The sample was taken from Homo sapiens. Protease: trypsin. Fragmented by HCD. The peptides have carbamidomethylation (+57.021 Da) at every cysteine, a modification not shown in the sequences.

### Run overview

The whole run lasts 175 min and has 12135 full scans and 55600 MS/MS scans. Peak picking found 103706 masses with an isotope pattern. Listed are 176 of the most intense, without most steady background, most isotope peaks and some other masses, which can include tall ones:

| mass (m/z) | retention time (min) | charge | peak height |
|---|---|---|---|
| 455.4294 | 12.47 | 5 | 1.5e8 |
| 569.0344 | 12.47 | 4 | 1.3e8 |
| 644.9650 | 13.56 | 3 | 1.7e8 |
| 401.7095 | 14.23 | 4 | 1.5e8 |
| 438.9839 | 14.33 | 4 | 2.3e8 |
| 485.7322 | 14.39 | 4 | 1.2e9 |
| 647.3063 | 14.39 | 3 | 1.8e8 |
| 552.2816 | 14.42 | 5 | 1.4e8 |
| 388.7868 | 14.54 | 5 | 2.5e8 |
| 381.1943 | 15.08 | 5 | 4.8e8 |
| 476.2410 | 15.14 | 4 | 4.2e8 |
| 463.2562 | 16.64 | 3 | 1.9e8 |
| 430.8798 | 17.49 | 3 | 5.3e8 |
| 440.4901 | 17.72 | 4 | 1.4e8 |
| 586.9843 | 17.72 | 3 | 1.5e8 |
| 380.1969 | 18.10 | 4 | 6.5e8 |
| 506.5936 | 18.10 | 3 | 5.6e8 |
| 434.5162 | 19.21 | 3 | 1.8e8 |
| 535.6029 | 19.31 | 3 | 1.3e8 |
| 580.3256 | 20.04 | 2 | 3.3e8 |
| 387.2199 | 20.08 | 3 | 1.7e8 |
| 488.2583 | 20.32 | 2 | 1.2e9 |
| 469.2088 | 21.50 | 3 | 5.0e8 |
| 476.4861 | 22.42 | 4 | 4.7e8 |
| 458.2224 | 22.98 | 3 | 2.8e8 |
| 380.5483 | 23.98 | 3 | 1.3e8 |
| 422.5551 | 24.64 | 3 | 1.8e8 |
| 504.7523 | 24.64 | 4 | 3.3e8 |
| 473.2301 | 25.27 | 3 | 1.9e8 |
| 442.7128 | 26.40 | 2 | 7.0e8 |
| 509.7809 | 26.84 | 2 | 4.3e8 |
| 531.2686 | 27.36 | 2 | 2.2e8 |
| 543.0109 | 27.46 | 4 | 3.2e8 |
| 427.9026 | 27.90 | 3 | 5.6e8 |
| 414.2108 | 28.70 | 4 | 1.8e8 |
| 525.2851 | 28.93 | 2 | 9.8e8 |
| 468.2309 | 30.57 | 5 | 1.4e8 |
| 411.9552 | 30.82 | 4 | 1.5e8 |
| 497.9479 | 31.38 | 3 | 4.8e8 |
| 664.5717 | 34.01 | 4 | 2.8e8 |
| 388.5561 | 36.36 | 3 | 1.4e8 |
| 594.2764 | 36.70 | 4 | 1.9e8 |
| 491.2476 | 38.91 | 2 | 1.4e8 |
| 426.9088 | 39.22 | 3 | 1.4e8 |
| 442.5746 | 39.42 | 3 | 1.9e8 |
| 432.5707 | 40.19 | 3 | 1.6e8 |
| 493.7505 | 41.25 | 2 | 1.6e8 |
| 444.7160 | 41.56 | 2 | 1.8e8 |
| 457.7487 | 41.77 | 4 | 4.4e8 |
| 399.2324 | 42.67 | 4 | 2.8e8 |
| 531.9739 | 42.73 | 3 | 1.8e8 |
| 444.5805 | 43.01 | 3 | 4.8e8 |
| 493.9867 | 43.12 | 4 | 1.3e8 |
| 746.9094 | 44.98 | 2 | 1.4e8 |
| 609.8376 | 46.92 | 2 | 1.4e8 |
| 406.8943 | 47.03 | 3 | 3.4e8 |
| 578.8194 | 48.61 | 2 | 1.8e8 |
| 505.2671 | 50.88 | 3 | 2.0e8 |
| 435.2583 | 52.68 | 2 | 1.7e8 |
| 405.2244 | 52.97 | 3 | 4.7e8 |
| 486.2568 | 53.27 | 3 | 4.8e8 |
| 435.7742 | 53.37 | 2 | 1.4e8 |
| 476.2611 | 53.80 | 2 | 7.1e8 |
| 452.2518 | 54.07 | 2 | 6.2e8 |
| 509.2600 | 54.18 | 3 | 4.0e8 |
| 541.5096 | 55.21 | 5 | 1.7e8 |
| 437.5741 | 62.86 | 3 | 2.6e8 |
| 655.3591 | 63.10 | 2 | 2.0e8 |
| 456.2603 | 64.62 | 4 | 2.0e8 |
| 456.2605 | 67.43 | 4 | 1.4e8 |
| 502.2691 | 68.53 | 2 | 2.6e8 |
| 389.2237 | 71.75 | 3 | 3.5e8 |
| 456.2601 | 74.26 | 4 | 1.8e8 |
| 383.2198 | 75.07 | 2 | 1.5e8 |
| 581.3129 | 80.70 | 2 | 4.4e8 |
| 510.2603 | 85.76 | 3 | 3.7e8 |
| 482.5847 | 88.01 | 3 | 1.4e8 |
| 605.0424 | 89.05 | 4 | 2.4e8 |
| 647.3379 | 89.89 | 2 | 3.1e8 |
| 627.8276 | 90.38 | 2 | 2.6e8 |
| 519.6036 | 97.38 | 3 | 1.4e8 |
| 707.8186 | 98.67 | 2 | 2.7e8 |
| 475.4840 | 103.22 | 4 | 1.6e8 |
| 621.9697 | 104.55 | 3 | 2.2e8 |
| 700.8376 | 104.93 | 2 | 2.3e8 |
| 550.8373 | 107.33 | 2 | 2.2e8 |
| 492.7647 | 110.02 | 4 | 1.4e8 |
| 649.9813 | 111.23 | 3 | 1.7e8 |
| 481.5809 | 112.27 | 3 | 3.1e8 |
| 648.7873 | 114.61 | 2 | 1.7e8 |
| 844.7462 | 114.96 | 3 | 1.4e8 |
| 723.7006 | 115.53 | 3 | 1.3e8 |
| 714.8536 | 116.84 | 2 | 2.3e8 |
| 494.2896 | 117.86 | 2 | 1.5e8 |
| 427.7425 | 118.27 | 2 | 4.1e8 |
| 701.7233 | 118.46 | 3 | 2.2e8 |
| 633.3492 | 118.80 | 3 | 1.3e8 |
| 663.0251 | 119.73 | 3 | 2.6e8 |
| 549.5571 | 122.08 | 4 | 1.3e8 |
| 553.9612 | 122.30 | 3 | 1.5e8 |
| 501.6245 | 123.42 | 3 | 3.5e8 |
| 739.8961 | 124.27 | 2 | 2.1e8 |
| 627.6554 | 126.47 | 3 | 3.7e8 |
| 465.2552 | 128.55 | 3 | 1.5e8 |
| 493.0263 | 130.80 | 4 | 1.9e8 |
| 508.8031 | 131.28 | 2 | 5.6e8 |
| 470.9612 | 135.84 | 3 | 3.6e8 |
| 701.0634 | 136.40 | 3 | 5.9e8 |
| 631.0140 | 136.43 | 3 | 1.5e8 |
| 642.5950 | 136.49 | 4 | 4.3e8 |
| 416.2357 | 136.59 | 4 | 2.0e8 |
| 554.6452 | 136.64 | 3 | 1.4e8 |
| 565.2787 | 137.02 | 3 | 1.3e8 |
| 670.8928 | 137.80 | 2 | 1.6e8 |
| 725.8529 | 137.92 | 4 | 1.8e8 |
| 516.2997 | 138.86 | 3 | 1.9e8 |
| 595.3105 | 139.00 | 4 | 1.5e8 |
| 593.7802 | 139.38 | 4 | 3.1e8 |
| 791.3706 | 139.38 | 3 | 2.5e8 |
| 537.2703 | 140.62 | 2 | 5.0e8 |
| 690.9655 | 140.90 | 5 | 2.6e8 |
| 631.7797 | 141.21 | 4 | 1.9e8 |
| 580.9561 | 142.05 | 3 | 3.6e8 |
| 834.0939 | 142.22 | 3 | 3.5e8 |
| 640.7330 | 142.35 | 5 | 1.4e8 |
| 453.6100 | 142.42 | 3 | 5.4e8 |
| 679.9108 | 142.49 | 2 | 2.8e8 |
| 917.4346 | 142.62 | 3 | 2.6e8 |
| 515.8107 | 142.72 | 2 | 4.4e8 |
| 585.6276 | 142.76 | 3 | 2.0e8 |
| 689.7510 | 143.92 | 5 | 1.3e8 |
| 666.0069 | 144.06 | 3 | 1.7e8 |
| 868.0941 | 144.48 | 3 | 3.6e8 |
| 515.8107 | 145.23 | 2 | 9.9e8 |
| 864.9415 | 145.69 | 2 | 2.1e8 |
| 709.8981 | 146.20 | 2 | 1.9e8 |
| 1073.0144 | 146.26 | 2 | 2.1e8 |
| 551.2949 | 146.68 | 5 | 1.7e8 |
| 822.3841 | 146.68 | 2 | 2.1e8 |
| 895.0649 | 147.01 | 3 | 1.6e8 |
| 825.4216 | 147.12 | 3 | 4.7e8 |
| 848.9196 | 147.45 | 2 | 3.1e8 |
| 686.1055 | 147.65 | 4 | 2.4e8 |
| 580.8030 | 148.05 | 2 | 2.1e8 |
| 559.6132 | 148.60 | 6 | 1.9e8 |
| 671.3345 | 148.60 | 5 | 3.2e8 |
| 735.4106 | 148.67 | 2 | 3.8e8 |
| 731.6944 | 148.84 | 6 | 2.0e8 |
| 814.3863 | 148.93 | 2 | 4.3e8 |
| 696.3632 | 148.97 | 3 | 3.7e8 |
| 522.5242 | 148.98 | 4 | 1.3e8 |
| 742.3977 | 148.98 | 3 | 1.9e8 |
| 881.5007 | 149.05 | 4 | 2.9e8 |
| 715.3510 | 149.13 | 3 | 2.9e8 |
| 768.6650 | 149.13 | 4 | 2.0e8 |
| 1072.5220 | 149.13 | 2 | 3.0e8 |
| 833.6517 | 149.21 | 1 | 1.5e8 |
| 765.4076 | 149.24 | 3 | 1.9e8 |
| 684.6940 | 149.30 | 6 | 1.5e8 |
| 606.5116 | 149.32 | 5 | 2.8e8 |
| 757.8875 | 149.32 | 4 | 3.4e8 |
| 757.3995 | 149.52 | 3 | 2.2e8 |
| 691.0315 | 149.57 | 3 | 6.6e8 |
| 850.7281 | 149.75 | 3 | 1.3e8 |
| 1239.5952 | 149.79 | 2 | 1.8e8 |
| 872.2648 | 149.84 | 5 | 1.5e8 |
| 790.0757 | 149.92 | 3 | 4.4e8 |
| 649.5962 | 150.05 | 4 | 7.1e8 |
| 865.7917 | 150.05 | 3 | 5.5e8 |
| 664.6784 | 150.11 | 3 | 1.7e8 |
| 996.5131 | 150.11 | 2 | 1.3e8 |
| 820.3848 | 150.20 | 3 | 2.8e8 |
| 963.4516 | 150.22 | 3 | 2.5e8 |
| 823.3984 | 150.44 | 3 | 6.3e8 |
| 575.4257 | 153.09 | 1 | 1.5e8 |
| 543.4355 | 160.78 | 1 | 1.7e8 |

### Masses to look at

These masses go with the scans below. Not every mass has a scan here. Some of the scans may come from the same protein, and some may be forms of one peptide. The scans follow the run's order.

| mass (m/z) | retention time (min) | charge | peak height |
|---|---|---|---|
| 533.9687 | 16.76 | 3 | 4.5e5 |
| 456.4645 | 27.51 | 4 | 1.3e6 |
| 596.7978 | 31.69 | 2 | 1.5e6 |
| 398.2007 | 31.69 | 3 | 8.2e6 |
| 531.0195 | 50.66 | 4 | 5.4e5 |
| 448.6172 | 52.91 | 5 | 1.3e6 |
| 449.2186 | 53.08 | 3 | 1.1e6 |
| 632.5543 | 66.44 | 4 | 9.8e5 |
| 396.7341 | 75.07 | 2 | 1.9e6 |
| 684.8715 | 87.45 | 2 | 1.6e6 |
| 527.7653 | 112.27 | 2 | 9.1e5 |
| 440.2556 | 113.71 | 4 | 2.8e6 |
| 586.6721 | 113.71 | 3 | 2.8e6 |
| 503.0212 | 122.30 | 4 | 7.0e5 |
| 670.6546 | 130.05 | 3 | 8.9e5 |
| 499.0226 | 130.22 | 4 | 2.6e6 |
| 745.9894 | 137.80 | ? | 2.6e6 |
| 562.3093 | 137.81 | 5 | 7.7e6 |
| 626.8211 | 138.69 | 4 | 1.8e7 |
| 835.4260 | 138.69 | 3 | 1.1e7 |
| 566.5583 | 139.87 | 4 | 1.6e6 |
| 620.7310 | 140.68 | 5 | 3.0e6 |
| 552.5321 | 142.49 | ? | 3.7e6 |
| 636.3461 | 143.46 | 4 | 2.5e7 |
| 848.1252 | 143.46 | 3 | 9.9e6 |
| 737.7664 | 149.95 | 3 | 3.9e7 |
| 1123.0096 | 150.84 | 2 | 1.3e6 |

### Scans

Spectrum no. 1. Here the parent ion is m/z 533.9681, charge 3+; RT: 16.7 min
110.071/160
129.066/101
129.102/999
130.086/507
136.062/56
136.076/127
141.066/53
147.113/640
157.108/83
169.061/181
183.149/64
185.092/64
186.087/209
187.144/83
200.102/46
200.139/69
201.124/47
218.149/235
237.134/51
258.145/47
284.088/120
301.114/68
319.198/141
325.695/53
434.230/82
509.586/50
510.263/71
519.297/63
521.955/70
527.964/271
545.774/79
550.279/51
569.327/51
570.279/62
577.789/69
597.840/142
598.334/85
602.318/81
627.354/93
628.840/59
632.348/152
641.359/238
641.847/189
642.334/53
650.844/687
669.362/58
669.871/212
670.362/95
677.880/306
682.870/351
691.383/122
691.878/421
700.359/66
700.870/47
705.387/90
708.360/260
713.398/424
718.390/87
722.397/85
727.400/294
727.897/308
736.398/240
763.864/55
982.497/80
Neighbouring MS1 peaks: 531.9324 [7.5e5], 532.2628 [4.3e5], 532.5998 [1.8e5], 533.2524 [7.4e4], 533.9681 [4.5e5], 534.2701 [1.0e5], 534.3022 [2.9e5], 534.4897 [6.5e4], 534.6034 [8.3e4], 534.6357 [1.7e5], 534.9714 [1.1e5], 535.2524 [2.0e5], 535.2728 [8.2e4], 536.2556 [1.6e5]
Ion assignments:
147.113	y1 +K
218.149	y2 +A
319.198	y3 +T
550.279	y6 +SGS
722.397	y14++
325.695	b5++
569.327	b10++
597.840	b11++ +G
641.359	b12++ +S
691.878	b13++ +T
727.400	b14++ +A
129.102	y1-H2O
130.086	y1-NH3
200.139	y2-H2O
201.124	y2-NH3
713.398	y14-H2O++
632.348	b12-H2O++
682.870	b13-H2O++
718.390	b14-H2O++
527.964	p-H2O+++
110.071	H immonium
727.897	b14++ M+1
Best hit: RHLSRTISVSGSTAK
How sure: very strong, 99%

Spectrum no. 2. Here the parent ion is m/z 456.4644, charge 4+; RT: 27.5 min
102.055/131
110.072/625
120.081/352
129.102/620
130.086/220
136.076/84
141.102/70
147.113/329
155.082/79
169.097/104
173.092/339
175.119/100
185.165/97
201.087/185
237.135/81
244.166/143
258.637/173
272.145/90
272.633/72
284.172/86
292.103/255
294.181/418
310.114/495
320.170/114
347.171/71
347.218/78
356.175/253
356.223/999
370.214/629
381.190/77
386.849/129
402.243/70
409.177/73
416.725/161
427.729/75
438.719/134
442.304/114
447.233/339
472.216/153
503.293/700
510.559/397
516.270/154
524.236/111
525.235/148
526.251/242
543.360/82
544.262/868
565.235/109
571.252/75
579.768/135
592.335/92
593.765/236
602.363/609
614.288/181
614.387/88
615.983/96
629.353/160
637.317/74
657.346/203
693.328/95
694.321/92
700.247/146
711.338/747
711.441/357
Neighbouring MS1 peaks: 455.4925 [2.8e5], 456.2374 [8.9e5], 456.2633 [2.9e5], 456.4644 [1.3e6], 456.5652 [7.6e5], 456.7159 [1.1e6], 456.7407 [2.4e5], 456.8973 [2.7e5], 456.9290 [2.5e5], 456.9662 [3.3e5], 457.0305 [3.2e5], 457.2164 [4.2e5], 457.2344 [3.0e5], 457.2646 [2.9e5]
Ion assignments:
147.113	y1 +K
294.181	y2 +F
524.236	y4 +DD
637.317	y5 +L
320.170	b2 +RY
525.235	b8++
593.765	b9++ +H
472.216	b11+++ +LD
510.559	b12+++ +D
129.102	y1-H2O
130.086	y1-NH3
102.055	E immonium
110.072	H immonium
120.081	F immonium
136.076	Y immonium
Best hit: RYKEENNDHLDDFK
How sure: very strong, 99%

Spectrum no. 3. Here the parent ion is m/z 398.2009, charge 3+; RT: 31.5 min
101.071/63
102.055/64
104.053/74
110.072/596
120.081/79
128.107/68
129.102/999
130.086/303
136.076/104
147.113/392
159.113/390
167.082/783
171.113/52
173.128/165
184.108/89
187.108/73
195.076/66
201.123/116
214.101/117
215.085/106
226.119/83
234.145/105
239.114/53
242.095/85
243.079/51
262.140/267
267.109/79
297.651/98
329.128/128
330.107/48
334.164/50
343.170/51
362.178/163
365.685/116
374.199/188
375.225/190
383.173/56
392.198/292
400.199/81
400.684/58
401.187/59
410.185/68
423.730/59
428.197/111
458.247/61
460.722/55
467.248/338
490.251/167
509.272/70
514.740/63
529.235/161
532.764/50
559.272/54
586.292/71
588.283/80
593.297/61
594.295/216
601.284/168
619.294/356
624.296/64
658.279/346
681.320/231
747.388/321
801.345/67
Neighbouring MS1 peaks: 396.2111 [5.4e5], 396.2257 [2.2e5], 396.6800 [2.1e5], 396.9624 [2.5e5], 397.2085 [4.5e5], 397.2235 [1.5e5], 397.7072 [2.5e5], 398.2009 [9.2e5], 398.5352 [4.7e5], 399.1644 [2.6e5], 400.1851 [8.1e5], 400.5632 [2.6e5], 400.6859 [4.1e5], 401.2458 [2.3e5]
Ion assignments:
147.113	y1 +K
262.140	y2 +D
375.225	y3 +L
490.251	y4 +D
619.294	y5 +E
747.388	y6 +K
374.199	y6++
423.730	y7++ +V
467.248	y8++ +S
532.764	y9++ +M
129.102	y1-H2O
130.086	y1-NH3
601.284	y5-H2O
365.685	y6-NH3++
458.247	y8-H2O++
242.095	b2-H2O
243.079	b2-NH3
329.128	b3-H2O
428.197	b4-H2O
343.170	b6-H2O++
801.345	b7-NH3
400.684	b7-H2O++
514.740	b9-H2O++
101.071	a1
392.198	p-H2O+++
102.055	E immonium
104.053	M immonium
401.187	b7-H2O++ M+1
Best hit: QMSVKEDLDK
How sure: very strong, 99%

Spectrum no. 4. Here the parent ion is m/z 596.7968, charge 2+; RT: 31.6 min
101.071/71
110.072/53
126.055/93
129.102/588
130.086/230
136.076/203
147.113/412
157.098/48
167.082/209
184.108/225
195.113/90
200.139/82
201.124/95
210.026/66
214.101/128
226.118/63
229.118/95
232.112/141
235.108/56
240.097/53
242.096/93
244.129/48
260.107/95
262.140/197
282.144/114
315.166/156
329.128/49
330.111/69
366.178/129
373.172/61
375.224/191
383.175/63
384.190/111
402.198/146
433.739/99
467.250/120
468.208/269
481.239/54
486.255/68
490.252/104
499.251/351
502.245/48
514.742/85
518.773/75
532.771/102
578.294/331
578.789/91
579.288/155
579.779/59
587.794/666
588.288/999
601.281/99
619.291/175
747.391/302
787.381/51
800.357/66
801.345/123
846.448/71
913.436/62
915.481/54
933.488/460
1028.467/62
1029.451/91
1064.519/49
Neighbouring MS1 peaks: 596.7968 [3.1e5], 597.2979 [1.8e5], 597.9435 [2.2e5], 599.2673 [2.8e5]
The same neutral mass as scan 3, in a different charge state and at about the same time. Recurring here: that scan's y1, y2, y3, y4, y5, y6, y8++ and y9++.
Ion assignments:
147.113	y1 +K
262.140	y2 +D
375.224	y3 +L
490.252	y4 +D
619.291	y5 +E
747.391	y6 +K
846.448	y7 +V
933.488	y8 +S
467.250	y8++
1064.519	y9 +M
532.771	y9++
260.107	b2 +QM
129.102	y1-H2O
130.086	y1-NH3
244.129	y2-H2O
601.281	y5-H2O
915.481	y8-H2O
242.096	b2-H2O
329.128	b3-H2O
330.111	b3-NH3
800.357	b7-H2O
801.345	b7-NH3
913.436	b8-H2O
1028.467	b9-H2O
1029.451	b9-NH3
514.742	b9-H2O++
101.071	a1
232.112	a2
587.794	p-H2O++
588.288	p-NH3++
201.124	internal-DL-CO
229.118	internal-DL
373.172	internal-KED
486.255	internal-KEDL
Best hit: QMSVKEDLDK
How sure: very strong, 99%

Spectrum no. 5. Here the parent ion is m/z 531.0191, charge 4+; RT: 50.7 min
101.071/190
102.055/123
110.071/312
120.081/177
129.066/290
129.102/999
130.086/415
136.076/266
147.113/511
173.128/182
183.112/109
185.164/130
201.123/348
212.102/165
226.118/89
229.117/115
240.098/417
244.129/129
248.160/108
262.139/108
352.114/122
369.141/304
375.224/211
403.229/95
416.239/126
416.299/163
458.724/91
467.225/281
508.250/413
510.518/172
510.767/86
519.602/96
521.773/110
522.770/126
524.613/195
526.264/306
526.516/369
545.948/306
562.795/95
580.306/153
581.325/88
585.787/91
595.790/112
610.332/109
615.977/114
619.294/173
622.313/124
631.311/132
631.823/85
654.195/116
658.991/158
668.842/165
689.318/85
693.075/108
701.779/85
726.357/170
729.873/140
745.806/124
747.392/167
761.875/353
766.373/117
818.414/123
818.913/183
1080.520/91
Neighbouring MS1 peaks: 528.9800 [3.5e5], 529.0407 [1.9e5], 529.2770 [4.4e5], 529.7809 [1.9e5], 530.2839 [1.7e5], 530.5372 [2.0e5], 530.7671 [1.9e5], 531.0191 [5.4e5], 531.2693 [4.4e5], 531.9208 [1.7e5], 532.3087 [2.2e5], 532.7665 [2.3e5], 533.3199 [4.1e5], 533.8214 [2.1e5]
Ion assignments:
147.113	y1 +K
262.139	y2 +D
375.224	y3 +L
619.294	y5 +ED
747.392	y6 +K
1080.520	y9 +M(+15.99)SV
668.842	y11++ +KQ
726.357	y12++ +D
761.875	y13++ +A
508.250	y13+++
818.414	y14++ +I
545.948	y14+++
129.102	y1-H2O
130.086	y1-NH3
244.129	y2-H2O
595.790	y10-H2O++
729.873	y13-CH4SO++
240.098	b2-NH3
369.141	b3-NH3
467.225	b4-H2O
580.306	b5-H2O
766.373	b7-H2O
101.071	a1
526.264	p-H2O++++
526.516	p-NH3++++
201.123	internal-EV-CO
229.117	internal-EV
102.055	E immonium
818.913	y14++ M+1
Best hit: QQEVIADKQM(+15.99)SVKEDLDK selected as M+1
How sure: very strong, 99%

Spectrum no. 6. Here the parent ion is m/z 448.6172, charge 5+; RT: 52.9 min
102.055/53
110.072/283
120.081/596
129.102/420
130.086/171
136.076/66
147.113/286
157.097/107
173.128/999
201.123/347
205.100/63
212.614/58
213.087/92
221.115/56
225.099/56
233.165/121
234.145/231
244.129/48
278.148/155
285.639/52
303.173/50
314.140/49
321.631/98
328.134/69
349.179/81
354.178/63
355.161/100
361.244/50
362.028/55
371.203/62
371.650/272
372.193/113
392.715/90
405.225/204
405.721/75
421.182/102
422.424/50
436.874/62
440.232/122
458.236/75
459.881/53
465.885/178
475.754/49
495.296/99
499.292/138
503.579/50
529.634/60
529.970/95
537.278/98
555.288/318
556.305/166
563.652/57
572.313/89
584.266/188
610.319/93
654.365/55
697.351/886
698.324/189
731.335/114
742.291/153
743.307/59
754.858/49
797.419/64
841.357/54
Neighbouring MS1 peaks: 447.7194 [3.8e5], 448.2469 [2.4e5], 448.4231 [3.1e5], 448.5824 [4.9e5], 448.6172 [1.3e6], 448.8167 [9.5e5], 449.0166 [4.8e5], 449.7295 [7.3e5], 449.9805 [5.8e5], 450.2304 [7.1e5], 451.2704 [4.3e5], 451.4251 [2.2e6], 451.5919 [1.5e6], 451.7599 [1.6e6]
Ion assignments:
147.113	y1 +K
234.145	y2 +S
371.203	y3 +H
458.236	y4 +S
555.288	y5 +P
278.148	y5++
436.874	y11+++
698.324	y12++ +S
465.885	y12+++
503.579	y13+++ +I
244.129	b2 +KD
584.266	b5 +QPD
731.335	b6 +F
129.102	y1-H2O
130.086	y1-NH3
537.278	y5-H2O
354.178	b3-H2O
355.161	b3-NH3
110.072	H immonium
120.081	F immonium
Best hit: KDQPDFISHRMDDVPSHSK
How sure: very strong, 99%

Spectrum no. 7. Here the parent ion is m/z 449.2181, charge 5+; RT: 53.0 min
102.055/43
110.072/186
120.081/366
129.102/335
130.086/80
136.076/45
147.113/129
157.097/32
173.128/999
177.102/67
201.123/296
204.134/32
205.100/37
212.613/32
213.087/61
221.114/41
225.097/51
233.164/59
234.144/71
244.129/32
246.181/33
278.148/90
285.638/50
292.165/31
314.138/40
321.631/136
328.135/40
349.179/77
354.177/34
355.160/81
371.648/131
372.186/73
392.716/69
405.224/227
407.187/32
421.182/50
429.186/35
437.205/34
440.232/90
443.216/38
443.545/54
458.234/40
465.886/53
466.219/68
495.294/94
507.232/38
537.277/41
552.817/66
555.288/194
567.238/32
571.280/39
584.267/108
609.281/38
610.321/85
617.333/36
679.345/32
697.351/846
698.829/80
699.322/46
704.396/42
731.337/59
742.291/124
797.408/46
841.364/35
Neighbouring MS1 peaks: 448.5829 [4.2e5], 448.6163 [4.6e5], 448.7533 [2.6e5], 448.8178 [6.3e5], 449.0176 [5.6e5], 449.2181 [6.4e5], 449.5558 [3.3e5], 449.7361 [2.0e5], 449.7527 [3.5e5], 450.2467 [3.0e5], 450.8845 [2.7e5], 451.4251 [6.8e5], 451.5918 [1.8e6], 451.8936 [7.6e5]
Ion assignments:
147.113	y1 +K
234.144	y2 +S
458.234	y4 +SH
555.288	y5 +P
278.148	y5++
465.886	y12+++
244.129	b2 +KD
372.186	b3 +Q
584.267	b5 +PD
731.337	b6 +F
129.102	y1-H2O
130.086	y1-NH3
177.102	y3-H2O++
537.277	y5-H2O
354.177	b3-H2O
355.160	b3-NH3
567.238	b5-NH3
110.072	H immonium
120.081	F immonium
466.219	y12+++ M+1
Best hit: KDQPDFISHRMDDVPSHSK selected as M+3
How sure: very strong, 99%

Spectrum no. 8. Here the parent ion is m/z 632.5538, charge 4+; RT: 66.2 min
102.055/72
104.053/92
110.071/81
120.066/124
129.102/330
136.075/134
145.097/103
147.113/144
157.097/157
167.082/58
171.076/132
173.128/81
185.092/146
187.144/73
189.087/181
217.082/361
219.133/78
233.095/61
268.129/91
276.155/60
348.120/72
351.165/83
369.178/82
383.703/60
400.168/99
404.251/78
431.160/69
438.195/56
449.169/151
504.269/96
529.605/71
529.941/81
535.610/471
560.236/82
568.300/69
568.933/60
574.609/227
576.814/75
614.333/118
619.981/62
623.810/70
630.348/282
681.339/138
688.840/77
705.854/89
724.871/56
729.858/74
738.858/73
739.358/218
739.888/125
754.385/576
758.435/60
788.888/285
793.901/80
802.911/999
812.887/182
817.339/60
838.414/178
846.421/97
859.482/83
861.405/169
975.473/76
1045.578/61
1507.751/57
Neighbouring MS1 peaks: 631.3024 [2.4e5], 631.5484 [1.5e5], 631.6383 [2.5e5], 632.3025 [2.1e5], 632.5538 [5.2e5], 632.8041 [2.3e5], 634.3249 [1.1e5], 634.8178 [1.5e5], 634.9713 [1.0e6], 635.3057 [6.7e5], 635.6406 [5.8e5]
Ion assignments:
147.113	y1 +K
276.155	y2 +E
404.251	y3 +K
630.348	y5 +PE
758.435	y6 +K
859.482	y7 +T
1045.578	y9 +SV
705.854	y12++ +SYD
1507.751	y13 +P
754.385	y13++
802.911	y14++ +P
535.610	y14+++
846.421	y15++ +S
217.082	b2 +TD
348.120	b3 +M
449.169	b4 +T
129.102	y1-H2O
793.901	y14-H2O++
431.160	b4-H2O
817.339	b8-H2O
189.087	a2
157.097	internal-PS-CO
167.082	internal-PS-H2O
185.092	internal-PS
233.095	internal-MT
369.178	internal-SPPS
560.236	internal-PPSYD
102.055	E immonium
104.053	M immonium
136.075	Y immonium
Best hit: TDMTPSTTSPPSYDSVTKPEKEK selected as M+1
How sure: very strong, 99%

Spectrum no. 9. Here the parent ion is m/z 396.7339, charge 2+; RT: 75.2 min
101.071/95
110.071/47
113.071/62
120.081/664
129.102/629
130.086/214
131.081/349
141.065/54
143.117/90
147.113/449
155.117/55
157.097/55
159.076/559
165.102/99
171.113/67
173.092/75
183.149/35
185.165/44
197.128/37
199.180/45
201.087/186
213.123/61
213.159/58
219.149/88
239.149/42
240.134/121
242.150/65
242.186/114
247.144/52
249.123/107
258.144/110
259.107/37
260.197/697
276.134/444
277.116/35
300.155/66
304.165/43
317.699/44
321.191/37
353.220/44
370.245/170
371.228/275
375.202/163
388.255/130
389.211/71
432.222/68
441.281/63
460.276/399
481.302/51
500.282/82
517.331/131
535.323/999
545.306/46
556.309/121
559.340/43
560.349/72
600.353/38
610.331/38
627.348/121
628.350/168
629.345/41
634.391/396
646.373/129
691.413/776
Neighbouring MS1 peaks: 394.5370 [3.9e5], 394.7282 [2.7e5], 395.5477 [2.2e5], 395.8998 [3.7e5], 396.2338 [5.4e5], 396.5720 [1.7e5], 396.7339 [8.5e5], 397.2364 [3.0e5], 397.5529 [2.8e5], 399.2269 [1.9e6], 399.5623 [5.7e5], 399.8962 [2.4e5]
Ion assignments:
147.113	y1 +K
260.197	y2 +L
388.255	y3 +Q
535.323	y4 +F
634.391	y5 +V
317.699	y5++
691.413	y6 +G
159.076	b2 +TG
258.144	b3 +V
129.102	y1-H2O
130.086	y1-NH3
242.186	y2-H2O
371.228	y3-NH3
141.065	b2-H2O
240.134	b3-H2O
628.350	b6-H2O
131.081	a2
157.097	internal-GV
219.149	internal-VF-CO
242.150	internal-QL
247.144	internal-VF
276.134	internal-FQ
304.165	internal-GVF
375.202	internal-VFQ
432.222	internal-GVFQ
101.071	Q immonium
120.081	F immonium
Best hit: TGVFQLK
How sure: very strong, 99%
Probable co-eluting peptide: KQLADAVAELK, charge 3, m/z 395.90; its peaks: b3 370.245, b4 441.281, y4 460.276, b5 556.309, b6 627.348

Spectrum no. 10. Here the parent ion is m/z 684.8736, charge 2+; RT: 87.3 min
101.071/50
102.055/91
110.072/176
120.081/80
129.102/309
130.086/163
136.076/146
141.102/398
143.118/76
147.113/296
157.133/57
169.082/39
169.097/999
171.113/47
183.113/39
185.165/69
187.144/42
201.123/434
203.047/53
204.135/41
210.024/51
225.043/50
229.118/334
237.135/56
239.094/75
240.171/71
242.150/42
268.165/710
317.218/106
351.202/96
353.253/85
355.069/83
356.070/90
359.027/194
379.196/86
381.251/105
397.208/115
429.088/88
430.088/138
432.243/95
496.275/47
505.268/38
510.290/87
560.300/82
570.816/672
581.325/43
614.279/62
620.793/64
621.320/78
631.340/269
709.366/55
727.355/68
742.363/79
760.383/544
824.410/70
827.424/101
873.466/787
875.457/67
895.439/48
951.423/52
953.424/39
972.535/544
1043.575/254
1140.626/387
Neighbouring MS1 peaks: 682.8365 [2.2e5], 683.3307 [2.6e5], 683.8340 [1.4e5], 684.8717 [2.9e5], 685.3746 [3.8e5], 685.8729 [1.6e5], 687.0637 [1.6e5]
Ion assignments:
147.113	y1 +K
317.218	y3 +AV
432.243	y4 +N(+0.98)
560.300	y5 +Q
631.340	y6 +A
760.383	y7 +E
873.466	y8 +I
972.535	y9 +V
1043.575	y10 +A
1140.626	y11 +P
570.816	y11++
229.118	b2 +VE
397.208	b4 +PA
496.275	b5 +V
129.102	y1-H2O
130.086	y1-NH3
379.196	b4-H2O
201.123	a2
141.102	internal-PA-CO
143.118	internal-AV-CO
169.097	internal-PA
171.113	internal-AV
268.165	internal-PAV
381.251	internal-PAVI
510.290	internal-PAVIE
581.325	internal-PAVIEA
101.071	Q immonium
102.055	E immonium
Best hit: VEPAVIEAQN(+0.98)AVK
How sure: very strong, 98%

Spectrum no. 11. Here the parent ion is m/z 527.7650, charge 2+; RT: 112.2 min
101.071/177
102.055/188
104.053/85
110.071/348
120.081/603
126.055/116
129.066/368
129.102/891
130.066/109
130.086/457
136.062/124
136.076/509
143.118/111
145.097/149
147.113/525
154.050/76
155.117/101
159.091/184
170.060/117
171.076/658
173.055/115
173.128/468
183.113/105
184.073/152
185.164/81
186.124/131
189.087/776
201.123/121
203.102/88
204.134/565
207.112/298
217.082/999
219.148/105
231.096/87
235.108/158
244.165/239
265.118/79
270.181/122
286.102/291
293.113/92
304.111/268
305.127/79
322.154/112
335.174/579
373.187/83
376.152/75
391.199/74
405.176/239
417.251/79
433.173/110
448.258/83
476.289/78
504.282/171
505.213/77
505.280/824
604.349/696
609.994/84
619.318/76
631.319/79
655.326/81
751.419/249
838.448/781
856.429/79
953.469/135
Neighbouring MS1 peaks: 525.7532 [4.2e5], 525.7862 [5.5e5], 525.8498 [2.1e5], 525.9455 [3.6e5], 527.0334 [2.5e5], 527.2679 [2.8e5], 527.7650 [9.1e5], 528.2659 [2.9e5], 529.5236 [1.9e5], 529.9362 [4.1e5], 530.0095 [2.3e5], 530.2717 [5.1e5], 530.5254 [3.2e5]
Ion assignments:
147.113	y1 +K
204.134	y2 +G
335.174	y3 +M
448.258	y4 +L
505.280	y5 +G
604.349	y6 +V
751.419	y7 +F
838.448	y8 +S
953.469	y9 +D
217.082	b2 +TD
304.111	b3 +S
129.102	y1-H2O
130.086	y1-NH3
186.124	y2-H2O
286.102	b3-H2O
433.173	b4-H2O
189.087	a2
207.112	internal-SF-CO
235.108	internal-SF
270.181	internal-VGL
391.199	internal-SFVG
417.251	internal-FVGL
104.053	M immonium
120.081	F immonium
Best hit: TDSFVGLMGK
How sure: very strong, 99%

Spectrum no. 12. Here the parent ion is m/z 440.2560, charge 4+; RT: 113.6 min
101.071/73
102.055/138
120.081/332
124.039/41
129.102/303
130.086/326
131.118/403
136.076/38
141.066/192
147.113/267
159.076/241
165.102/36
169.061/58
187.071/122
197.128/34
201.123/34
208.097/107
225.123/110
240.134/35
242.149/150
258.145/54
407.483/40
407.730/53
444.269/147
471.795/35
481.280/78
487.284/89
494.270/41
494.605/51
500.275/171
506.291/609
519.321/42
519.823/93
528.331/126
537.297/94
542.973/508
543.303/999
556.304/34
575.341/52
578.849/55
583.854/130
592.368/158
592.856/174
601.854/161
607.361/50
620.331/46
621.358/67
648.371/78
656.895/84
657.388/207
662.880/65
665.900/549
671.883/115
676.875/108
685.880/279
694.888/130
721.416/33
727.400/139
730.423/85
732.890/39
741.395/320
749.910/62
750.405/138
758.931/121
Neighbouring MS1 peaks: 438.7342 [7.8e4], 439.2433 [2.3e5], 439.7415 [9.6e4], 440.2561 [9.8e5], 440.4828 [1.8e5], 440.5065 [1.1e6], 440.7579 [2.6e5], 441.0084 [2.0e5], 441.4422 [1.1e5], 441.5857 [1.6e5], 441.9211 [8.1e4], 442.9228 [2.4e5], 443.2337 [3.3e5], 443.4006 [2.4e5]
Ion assignments:
147.113	y1 +K
471.795	y7++
528.331	y8++ +L
592.368	y9++ +Q
665.900	y10++ +F
444.269	y10+++
730.423	y11++ +E
487.284	y11+++
758.931	y12++ +G
506.291	y12+++
242.149	b2 +LQ
543.303	b9++
621.358	b10++ +R
129.102	y1-H2O
130.086	y1-NH3
258.145	y2-H2O
500.275	y4-NH3
519.823	y8-NH3++
583.854	y9-NH3++
656.895	y10-H2O++
657.388	y10-NH3++
721.416	y11-H2O++
225.123	b2-NH3
676.875	b11-NH3++
159.076	internal-GE-CO
169.061	internal-GE-H2O
187.071	internal-GE
101.071	Q immonium
102.055	E immonium
120.081	F immonium
Best hit: LQGEFQLRLRQLEK
How sure: very strong, 99%

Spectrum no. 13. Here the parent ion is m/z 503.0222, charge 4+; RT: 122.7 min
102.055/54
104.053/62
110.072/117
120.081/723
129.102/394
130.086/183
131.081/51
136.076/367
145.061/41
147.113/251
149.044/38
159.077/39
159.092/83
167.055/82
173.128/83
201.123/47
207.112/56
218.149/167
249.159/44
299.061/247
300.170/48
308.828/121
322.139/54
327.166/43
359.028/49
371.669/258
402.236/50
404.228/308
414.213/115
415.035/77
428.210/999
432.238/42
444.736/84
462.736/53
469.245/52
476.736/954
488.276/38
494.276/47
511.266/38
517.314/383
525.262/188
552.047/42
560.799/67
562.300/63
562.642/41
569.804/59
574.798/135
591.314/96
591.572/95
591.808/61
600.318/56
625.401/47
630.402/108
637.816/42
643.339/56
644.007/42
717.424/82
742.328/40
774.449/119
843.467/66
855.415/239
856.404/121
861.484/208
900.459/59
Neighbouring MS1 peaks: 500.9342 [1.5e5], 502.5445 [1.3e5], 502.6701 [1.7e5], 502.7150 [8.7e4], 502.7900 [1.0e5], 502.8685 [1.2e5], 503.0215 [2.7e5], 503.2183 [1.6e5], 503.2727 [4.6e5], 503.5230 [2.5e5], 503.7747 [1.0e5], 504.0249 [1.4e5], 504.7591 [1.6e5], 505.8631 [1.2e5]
Ion assignments:
147.113	y1 +K
218.149	y2 +A
404.228	y3 +W
517.314	y4 +I
630.402	y5 +I
717.424	y6 +S
774.449	y7 +G
861.484	y8 +S
742.328	b6
371.669	b6++
855.415	b7 +L
428.210	b7++
476.736	b8++ +P
525.262	b9++ +P
574.798	b10++ +V
129.102	y1-H2O
130.086	y1-NH3
201.123	y2-NH3
843.467	y8-H2O
637.816	b12-H2O++
145.061	internal-SG
300.170	internal-IW
104.053	M immonium
110.072	H immonium
159.092	W immonium
Best hit: M(+15.99)SHVRDLPPVSGSIIWAK
How sure: very strong, 99%

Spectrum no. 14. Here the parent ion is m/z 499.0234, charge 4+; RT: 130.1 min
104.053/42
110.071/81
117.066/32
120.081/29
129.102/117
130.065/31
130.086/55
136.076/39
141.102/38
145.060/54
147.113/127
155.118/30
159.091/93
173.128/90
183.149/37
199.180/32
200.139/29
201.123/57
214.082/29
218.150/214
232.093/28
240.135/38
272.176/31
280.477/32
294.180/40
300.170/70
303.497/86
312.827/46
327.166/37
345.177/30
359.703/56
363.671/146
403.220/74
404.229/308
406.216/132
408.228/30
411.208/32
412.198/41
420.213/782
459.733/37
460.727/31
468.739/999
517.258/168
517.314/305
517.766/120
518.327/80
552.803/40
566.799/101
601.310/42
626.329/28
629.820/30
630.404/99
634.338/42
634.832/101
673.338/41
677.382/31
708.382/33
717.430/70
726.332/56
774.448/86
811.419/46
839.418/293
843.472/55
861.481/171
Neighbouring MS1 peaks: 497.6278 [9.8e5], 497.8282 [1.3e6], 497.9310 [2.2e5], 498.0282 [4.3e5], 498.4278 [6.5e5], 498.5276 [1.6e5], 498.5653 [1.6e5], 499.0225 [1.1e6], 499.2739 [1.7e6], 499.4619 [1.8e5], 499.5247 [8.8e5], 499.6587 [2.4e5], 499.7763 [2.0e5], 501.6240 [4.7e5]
Relative to scan 13, the neutral mass is about 16.00 Da lighter. Recurring here: scan 13's y1, y2, y3, y4, y6, y7 and y8. Moved by the same mass, divided by the ion's charge: that scan's b6 to 726.332, b6++ to 363.671, b7 to 839.418, b7++ to 420.213, b8++ to 468.739.
Ion assignments:
147.113	y1 +K
218.150	y2 +A
404.229	y3 +W
517.314	y4 +I
717.430	y6 +SI
774.448	y7 +G
861.481	y8 +S
726.332	b6
363.671	b6++
839.418	b7 +L
420.213	b7++
280.477	b7+++
468.739	b8++ +P
312.827	b8+++
345.177	b9+++ +P
566.799	b10++ +V
129.102	y1-H2O
130.086	y1-NH3
200.139	y2-H2O
201.123	y2-NH3
843.472	y8-H2O
411.208	b7-H2O++
459.733	b8-H2O++
601.310	b11-H2O++
629.820	b12-H2O++
673.338	b13-H2O++
811.419	a7
117.066	internal-SG-CO
145.060	internal-SG
214.082	internal-SGS-H2O
232.093	internal-SGS
272.176	internal-IW-CO
294.180	internal-PPV
300.170	internal-IW
104.053	M immonium
110.071	H immonium
159.091	W immonium
Best hit: MSHVRDLPPVSGSIIWAK
How sure: very strong, 99%

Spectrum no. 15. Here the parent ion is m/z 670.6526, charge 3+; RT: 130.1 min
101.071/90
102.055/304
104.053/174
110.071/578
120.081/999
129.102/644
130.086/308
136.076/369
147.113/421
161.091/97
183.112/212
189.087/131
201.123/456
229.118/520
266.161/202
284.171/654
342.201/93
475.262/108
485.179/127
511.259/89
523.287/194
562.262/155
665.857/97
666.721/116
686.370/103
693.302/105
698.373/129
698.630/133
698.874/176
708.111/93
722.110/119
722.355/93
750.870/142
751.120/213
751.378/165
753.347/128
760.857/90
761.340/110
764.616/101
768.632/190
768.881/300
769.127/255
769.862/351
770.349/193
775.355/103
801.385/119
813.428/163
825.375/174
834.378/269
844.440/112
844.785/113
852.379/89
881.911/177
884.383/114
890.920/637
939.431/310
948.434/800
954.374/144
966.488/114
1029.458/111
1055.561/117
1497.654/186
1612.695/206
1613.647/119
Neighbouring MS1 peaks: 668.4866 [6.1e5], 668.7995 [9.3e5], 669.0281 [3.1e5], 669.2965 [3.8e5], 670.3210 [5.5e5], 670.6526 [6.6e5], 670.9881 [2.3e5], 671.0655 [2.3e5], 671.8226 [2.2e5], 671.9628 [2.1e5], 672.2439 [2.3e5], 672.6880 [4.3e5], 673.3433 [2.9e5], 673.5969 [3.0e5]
Ion assignments:
147.113	y1 +K
284.171	y2 +H
562.262	y4 +YD
693.302	y5 +M
954.374	y7 +TC
769.862	y12++
834.378	y13++ +E
890.920	y14++ +L
948.434	y15++ +D
229.118	b2 +ID
342.201	b3 +L
129.102	y1-H2O
130.086	y1-NH3
266.161	y2-H2O
760.857	y12-H2O++
761.340	y12-NH3++
825.375	y13-H2O++
881.911	y14-H2O++
939.431	y15-H2O++
201.123	a2
102.055	E immonium
104.053	M immonium
110.071	H immonium
136.076	Y immonium
Best hit: IDLEVRSLETCMYDHK selected as M+1
How sure: very strong, 99%

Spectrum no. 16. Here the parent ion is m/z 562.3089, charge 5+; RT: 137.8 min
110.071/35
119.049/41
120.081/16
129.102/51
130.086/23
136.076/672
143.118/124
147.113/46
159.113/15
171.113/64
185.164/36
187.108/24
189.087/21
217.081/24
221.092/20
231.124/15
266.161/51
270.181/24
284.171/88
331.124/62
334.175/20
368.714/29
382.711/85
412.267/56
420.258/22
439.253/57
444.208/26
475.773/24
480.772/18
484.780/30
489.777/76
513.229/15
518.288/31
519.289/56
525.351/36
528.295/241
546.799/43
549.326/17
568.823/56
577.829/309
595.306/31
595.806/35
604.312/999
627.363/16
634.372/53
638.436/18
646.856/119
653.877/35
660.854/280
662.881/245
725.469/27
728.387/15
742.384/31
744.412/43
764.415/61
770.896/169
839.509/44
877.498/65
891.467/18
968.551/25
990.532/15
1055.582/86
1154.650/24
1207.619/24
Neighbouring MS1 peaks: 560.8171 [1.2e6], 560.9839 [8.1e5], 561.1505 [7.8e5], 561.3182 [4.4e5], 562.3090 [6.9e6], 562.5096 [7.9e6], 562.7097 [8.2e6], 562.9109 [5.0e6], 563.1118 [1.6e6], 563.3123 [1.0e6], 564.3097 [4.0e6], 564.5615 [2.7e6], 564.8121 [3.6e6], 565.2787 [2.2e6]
Ion assignments:
147.113	y1 +K
284.171	y2 +H
412.267	y3 +K
525.351	y4 +I
638.436	y5 +L
725.469	y6 +S
839.509	y7 +N
420.258	y7++
968.551	y8 +E
484.780	y8++
1055.582	y9 +S
528.295	y9++
1154.650	y10 +V
577.829	y10++
634.372	y11++ +I
662.881	y12++ +G
744.412	y13++ +Y
627.363	b6
764.415	b7 +H
382.711	b7++
877.498	b8 +I
439.253	b8++
489.777	b9++ +T
518.288	b10++ +G
546.799	b11++ +G
1207.619	b12 +D
604.312	b12++
660.854	b13++ +I
742.384	b14++ +Y
770.896	b15++ +G
129.102	y1-H2O
130.086	y1-NH3
266.161	y2-H2O
475.773	y8-H2O++
519.289	y9-H2O++
568.823	y10-H2O++
653.877	y12-H2O++
480.772	b9-H2O++
595.306	b12-H2O++
143.118	internal-GI-CO
159.113	internal-VS-CO
171.113	internal-GI
187.108	internal-VS
189.087	internal-SE-CO
217.081	internal-SE
221.092	internal-YG
270.181	internal-GIV
331.124	internal-SEN
334.175	internal-IYG
444.208	internal-ENSL
110.071	H immonium
136.076	Y immonium
595.806	b12-H2O++ M+1
Best hit: NLRVGSHITGGDIYGIVSENSLIKHK
How sure: very strong, 99%

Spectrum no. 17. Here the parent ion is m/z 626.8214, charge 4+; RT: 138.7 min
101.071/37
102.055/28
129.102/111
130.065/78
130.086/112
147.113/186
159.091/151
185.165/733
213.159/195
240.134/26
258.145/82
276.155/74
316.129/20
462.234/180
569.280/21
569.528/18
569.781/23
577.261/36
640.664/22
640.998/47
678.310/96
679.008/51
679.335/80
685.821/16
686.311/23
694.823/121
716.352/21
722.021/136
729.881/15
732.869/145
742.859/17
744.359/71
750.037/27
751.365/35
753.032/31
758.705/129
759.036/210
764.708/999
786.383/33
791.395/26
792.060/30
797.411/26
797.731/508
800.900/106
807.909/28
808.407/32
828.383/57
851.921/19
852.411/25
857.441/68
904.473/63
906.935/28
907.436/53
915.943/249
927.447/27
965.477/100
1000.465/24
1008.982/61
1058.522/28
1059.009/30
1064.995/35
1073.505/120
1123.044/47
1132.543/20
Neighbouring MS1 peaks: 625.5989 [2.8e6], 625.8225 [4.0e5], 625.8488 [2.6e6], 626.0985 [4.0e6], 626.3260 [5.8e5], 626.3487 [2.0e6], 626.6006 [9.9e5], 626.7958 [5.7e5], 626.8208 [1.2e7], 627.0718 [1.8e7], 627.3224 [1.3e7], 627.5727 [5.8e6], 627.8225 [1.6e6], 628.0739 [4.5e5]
Ion assignments:
147.113	y1 +K
276.155	y2 +E
462.234	y3 +W
577.261	y4 +D
678.310	y5 +T
791.395	y6 +L
904.473	y7 +L
732.869	y12++
640.664	y16+++
679.008	y17+++ +D
722.021	y18+++ +E
764.708	y19+++ +Q
797.731	y20+++ +V
213.159	b2 +IV
800.900	b14++
857.441	b15++ +L
129.102	y1-H2O
130.086	y1-NH3
258.145	y2-H2O
185.165	a2
316.129	internal-WE
101.071	Q immonium
102.055	E immonium
159.091	W immonium
640.998	y16+++ M+1
Best hit: IVQEDRAVESRTTDLLTDWEK
How sure: very strong, 99%

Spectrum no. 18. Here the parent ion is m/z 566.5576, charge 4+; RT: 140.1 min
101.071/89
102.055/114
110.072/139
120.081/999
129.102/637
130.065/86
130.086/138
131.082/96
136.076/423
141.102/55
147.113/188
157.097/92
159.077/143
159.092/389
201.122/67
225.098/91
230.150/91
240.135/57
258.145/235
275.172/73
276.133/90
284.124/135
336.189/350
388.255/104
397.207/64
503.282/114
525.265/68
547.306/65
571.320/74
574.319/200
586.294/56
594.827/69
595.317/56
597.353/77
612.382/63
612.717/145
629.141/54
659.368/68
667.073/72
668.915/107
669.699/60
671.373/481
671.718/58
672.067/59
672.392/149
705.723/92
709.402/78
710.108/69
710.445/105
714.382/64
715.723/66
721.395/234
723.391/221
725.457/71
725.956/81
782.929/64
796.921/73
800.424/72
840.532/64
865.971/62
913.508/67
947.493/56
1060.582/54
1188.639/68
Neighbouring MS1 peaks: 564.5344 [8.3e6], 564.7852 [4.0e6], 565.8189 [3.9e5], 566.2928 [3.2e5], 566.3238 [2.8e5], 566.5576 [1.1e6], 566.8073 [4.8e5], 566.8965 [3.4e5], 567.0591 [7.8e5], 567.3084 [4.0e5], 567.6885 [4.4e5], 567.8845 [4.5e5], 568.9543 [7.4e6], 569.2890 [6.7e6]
Compared with scan 9, this peptide measures about 1470.75 Da heavier. Recurring here: scan 9's b2, b3 and y1.
Ion assignments:
147.113	y1 +K
275.172	y2 +Q
388.255	y3 +L
503.282	y4 +D
574.319	y5 +A
671.373	y6 +P
336.189	y6++
947.493	y8 +EF
865.971	y15++
721.395	y19+++
159.077	b2 +TG
258.145	b3 +V
723.391	b13++
796.921	b14++ +F
129.102	y1-H2O
130.086	y1-NH3
800.424	y7-H2O
240.135	b3-H2O
714.382	b13-H2O++
131.082	a2
230.150	a3
157.097	internal-GV
276.133	internal-FQ
284.124	internal-PAD
397.207	internal-PADL
525.265	internal-PADLQ
101.071	Q immonium
102.055	E immonium
120.081	F immonium
Best hit: TGVFQLKDRGLTEFPADLQK
How sure: very strong, 99%

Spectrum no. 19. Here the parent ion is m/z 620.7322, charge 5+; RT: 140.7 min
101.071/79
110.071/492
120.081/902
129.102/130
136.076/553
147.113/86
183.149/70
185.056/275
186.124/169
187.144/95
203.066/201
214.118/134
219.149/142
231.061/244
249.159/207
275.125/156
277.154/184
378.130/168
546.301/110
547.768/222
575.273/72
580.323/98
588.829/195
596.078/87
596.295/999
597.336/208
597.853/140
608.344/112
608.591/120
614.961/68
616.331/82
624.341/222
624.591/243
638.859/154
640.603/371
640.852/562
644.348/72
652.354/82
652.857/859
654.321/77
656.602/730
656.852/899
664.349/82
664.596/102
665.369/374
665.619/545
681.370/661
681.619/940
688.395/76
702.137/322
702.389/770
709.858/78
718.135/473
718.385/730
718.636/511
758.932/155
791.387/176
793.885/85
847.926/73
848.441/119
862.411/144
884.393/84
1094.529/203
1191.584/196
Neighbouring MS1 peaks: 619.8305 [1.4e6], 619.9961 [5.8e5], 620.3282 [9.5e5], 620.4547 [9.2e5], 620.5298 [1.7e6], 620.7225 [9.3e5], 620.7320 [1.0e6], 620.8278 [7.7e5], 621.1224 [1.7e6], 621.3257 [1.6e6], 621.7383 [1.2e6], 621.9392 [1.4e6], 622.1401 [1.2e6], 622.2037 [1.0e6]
Ion assignments:
147.113	y1 +K
884.393	y6
1094.529	y8 +PI
547.768	y8++
1191.584	y9 +P
596.295	y9++
709.858	y11++ +LN
791.387	y12++ +Y
847.926	y13++ +I
214.118	b2 +NV
588.829	b10++
652.857	b11++ +Q
702.389	b12++ +V
758.932	b13++ +I
129.102	y1-H2O
644.348	b11-NH3++
186.124	a2
101.071	Q immonium
110.071	H immonium
136.076	Y immonium
Best hit: NVVHELRITNQVIYLNPPIEECRYK selected as M+2
How sure: strong, 90%

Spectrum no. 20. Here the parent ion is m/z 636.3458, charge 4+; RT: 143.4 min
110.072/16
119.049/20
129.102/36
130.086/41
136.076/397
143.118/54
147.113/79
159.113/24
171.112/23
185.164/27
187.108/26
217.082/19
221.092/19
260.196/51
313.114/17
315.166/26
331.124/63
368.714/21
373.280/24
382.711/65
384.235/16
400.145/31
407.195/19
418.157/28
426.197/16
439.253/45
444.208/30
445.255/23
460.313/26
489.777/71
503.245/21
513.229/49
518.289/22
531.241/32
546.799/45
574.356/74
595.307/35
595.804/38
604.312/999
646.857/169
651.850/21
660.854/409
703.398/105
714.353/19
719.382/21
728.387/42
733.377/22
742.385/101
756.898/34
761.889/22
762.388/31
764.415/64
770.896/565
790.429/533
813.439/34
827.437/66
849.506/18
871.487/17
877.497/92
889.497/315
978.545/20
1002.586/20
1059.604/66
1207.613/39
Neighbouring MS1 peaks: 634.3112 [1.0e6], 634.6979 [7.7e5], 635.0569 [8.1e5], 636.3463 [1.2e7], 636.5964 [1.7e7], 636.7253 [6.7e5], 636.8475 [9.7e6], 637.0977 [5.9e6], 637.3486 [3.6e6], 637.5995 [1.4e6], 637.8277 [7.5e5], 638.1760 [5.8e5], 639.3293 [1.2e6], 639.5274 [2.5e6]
Compared with scan 16, this peptide measures about 265.15 Da lighter. Shared peaks include that scan's b10++, b11++, b12, b12++, b13++, b14++, b15++ and y1. Shifted by that mass: scan 16's y4 to 260.196 (y2 here), y5 to 373.280 (y3 here), y6 to 460.313 (y4 here), y7 to 574.356 (y5 here), y8 to 703.398 (y6 here).
Ion assignments:
147.113	y1 +K
260.196	y2 +I
373.280	y3 +L
460.313	y4 +S
574.356	y5 +N
703.398	y6 +E
790.429	y7 +S
889.497	y8 +V
445.255	y8++
1002.586	y9 +I
1059.604	y10 +G
384.235	b3 +NLR
764.415	b7
382.711	b7++
877.497	b8 +I
439.253	b8++
978.545	b9 +T
489.777	b9++
518.289	b10++ +G
546.799	b11++ +G
1207.613	b12 +D
604.312	b12++
660.854	b13++ +I
742.385	b14++ +Y
770.896	b15++ +G
827.437	b16++ +I
129.102	y1-H2O
130.086	y1-NH3
871.487	y8-H2O
595.307	b12-H2O++
595.804	b12-NH3++
651.850	b13-H2O++
733.377	b14-H2O++
761.889	b15-H2O++
762.388	b15-NH3++
849.506	a8
143.118	internal-GI-CO
159.113	internal-VS-CO
171.112	internal-GI
187.108	internal-VS
217.082	internal-SE
221.092	internal-YG
313.114	internal-SEN-H2O
315.166	internal-NSL
331.124	internal-SEN
418.157	internal-SENS
444.208	internal-ENSL
110.072	H immonium
136.076	Y immonium
Best hit: NLRVGSHITGGDIYGIVSENSLIK
How sure: very strong, 99%

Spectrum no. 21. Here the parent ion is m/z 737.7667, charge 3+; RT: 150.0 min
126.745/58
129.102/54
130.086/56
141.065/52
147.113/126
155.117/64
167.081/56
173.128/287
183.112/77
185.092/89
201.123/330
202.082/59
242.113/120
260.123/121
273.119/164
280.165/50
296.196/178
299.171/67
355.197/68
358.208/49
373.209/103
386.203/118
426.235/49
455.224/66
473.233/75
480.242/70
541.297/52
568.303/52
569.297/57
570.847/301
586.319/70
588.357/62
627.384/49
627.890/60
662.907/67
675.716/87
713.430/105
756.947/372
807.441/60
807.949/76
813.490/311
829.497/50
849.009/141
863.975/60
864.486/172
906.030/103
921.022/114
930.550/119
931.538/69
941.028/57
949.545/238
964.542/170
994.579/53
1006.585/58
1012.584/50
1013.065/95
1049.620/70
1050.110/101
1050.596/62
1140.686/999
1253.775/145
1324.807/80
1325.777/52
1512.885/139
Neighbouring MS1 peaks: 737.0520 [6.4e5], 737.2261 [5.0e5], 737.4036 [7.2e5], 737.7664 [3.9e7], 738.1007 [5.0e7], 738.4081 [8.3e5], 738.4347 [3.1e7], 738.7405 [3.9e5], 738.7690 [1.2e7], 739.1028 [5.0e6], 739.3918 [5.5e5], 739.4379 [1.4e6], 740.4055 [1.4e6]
Ion assignments:
147.113	y1 +K
588.357	y4 +RWV
829.497	y6 +QL
930.550	y7 +T
1140.686	y9 +PL
570.847	y9++
1253.775	y10 +L
627.384	y10++
1324.807	y11 +A
662.907	y11++
713.430	y12++ +T
1512.885	y13 +S
756.947	y13++
813.490	y14++ +I
849.009	y15++ +A
906.030	y16++ +N
949.545	y17++ +S
201.123	b2 +LS
586.319	b6
129.102	y1-H2O
130.086	y1-NH3
941.028	y17-NH3++
183.112	b2-H2O
296.196	b3-H2O
568.303	b6-H2O
569.297	b6-NH3
173.128	a2
202.082	internal-SN
242.113	internal-STA-H2O
260.123	internal-STA
273.119	internal-SNA
299.171	internal-NAI
373.209	internal-AIST
386.203	internal-LSNA
627.890	y10++ M+1
Best hit: LSLSNAISTALPLTQLRWVK
How sure: very strong, 99%

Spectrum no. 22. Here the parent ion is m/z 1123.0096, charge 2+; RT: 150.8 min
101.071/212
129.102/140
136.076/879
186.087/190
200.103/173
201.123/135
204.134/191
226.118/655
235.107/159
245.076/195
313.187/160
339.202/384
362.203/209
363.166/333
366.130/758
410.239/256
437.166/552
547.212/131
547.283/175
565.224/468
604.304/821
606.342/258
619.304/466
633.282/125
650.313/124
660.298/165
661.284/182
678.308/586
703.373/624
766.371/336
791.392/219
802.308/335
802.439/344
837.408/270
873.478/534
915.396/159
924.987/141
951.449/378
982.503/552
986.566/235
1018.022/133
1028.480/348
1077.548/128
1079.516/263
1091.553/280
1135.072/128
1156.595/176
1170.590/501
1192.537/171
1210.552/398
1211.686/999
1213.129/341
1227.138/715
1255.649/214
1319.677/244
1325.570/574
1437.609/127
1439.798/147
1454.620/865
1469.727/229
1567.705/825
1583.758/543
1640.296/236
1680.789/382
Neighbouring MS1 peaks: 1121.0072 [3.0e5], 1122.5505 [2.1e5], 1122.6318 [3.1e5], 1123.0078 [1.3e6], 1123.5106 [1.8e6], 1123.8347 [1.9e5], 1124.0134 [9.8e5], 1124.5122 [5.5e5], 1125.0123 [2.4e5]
Ion assignments:
619.304	y5
766.371	y6 +F
837.408	y7 +A
951.449	y8 +N
1079.516	y9 +Q
1210.552	y10 +M
1325.570	y11 +D
1454.620	y12 +E
1567.705	y13 +L
1680.789	y14 +L
366.130	b3 +SDY
437.166	b4 +A
565.224	b5 +Q
678.308	b6 +L
791.392	b7 +L
245.076	y2-H2O
1192.537	y10-H2O
547.212	b5-H2O
660.298	b6-H2O
661.284	b6-NH3
650.313	a6
186.087	internal-NA
200.103	internal-AQ
201.123	internal-SL
235.107	internal-YA
313.187	internal-AQL
363.166	internal-YAQ
101.071	Q immonium
136.076	Y immonium
Best hit: SDYAQLLEDMQNAFRSLED
How sure: very strong, 99%

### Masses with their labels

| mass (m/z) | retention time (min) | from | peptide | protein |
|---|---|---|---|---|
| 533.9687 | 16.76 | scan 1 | RHLSRTISVSGSTAK | DMXL2 |
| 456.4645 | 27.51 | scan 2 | RYKEENNDHLDDFK | USP8 |
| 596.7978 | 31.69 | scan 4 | QMSVKEDLDK | DYNC1H1 |
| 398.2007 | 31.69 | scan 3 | QMSVKEDLDK | DYNC1H1 |
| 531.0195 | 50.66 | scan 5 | QQEVIADKQM(+15.99)SVKEDLDK selected as M+1 | DYNC1H1 |
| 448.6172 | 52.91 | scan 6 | KDQPDFISHRMDDVPSHSK | DMXL2 |
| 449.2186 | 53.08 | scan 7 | KDQPDFISHRMDDVPSHSK selected as M+3 | DMXL2 |
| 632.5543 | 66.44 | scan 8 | TDMTPSTTSPPSYDSVTKPEKEK selected as M+1 | SCN2A |
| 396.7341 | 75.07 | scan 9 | TGVFQLK | LRRC57 |
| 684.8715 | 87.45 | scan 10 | VEPAVIEAQN(+0.98)AVK | DYNC1H1 |
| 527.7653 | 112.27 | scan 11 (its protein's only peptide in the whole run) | TDSFVGLMGK | TAC1 (rests on one peptide) |
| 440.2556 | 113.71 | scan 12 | LQGEFQLRLRQLEK | DYNC1H1 |
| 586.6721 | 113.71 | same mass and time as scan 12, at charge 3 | LQGEFQLRLRQLEK | DYNC1H1 |
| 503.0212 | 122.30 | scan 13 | M(+15.99)SHVRDLPPVSGSIIWAK | DYNC1H1 |
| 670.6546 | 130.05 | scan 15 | IDLEVRSLETCMYDHK selected as M+1 | DYNC1H1 |
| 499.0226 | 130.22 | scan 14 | MSHVRDLPPVSGSIIWAK | DYNC1H1 |
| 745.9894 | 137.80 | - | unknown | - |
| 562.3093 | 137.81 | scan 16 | NLRVGSHITGGDIYGIVSENSLIKHK | ATP6V1A |
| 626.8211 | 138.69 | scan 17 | IVQEDRAVESRTTDLLTDWEK | DYNC1H1 |
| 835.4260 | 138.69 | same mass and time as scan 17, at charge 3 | IVQEDRAVESRTTDLLTDWEK | DYNC1H1 |
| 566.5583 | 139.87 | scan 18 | TGVFQLKDRGLTEFPADLQK | LRRC57 |
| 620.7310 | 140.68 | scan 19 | NVVHELRITNQVIYLNPPIEECRYK selected as M+2 | DYNC1H1 |
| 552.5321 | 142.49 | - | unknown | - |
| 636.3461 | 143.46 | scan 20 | NLRVGSHITGGDIYGIVSENSLIK | ATP6V1A |
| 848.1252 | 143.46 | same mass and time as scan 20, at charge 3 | NLRVGSHITGGDIYGIVSENSLIK | ATP6V1A |
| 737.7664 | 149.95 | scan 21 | LSLSNAISTALPLTQLRWVK | DYNC1H1 |
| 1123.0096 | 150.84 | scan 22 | SDYAQLLEDMQNAFRSLED | ATP6V1A |

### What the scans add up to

- Scans 1, 6 and 7: 2 peptides of DmX-like protein 2 (DMXL2, Q8TDJ6). These scans cover residues 1393-1407 and 1921-1939 of its 3036 residues.
- Scans 3, 4, 5, 10, 12, 13, 14, 15, 17, 19 and 21: 9 peptides of Cytoplasmic dynein 1 heavy chain 1 (DYNC1H1, Q14204). These scans cover residues 635-652, 857-872, 957-981, 1243-1263, 3267-3297, 3734-3747 and 4575-4594 of its 4646 residues.
- Scans 9 and 18: 2 peptides of Leucine-rich repeat-containing protein 57 (LRRC57, Q8N9N7). These scans cover residues 16-35 of its 239 residues.
- Scans 16, 20 and 22: 3 peptides of V-type proton ATPase catalytic subunit A (ATP6V1A, P38606). These scans cover residues 140-165 and 599-617 of its 617 residues.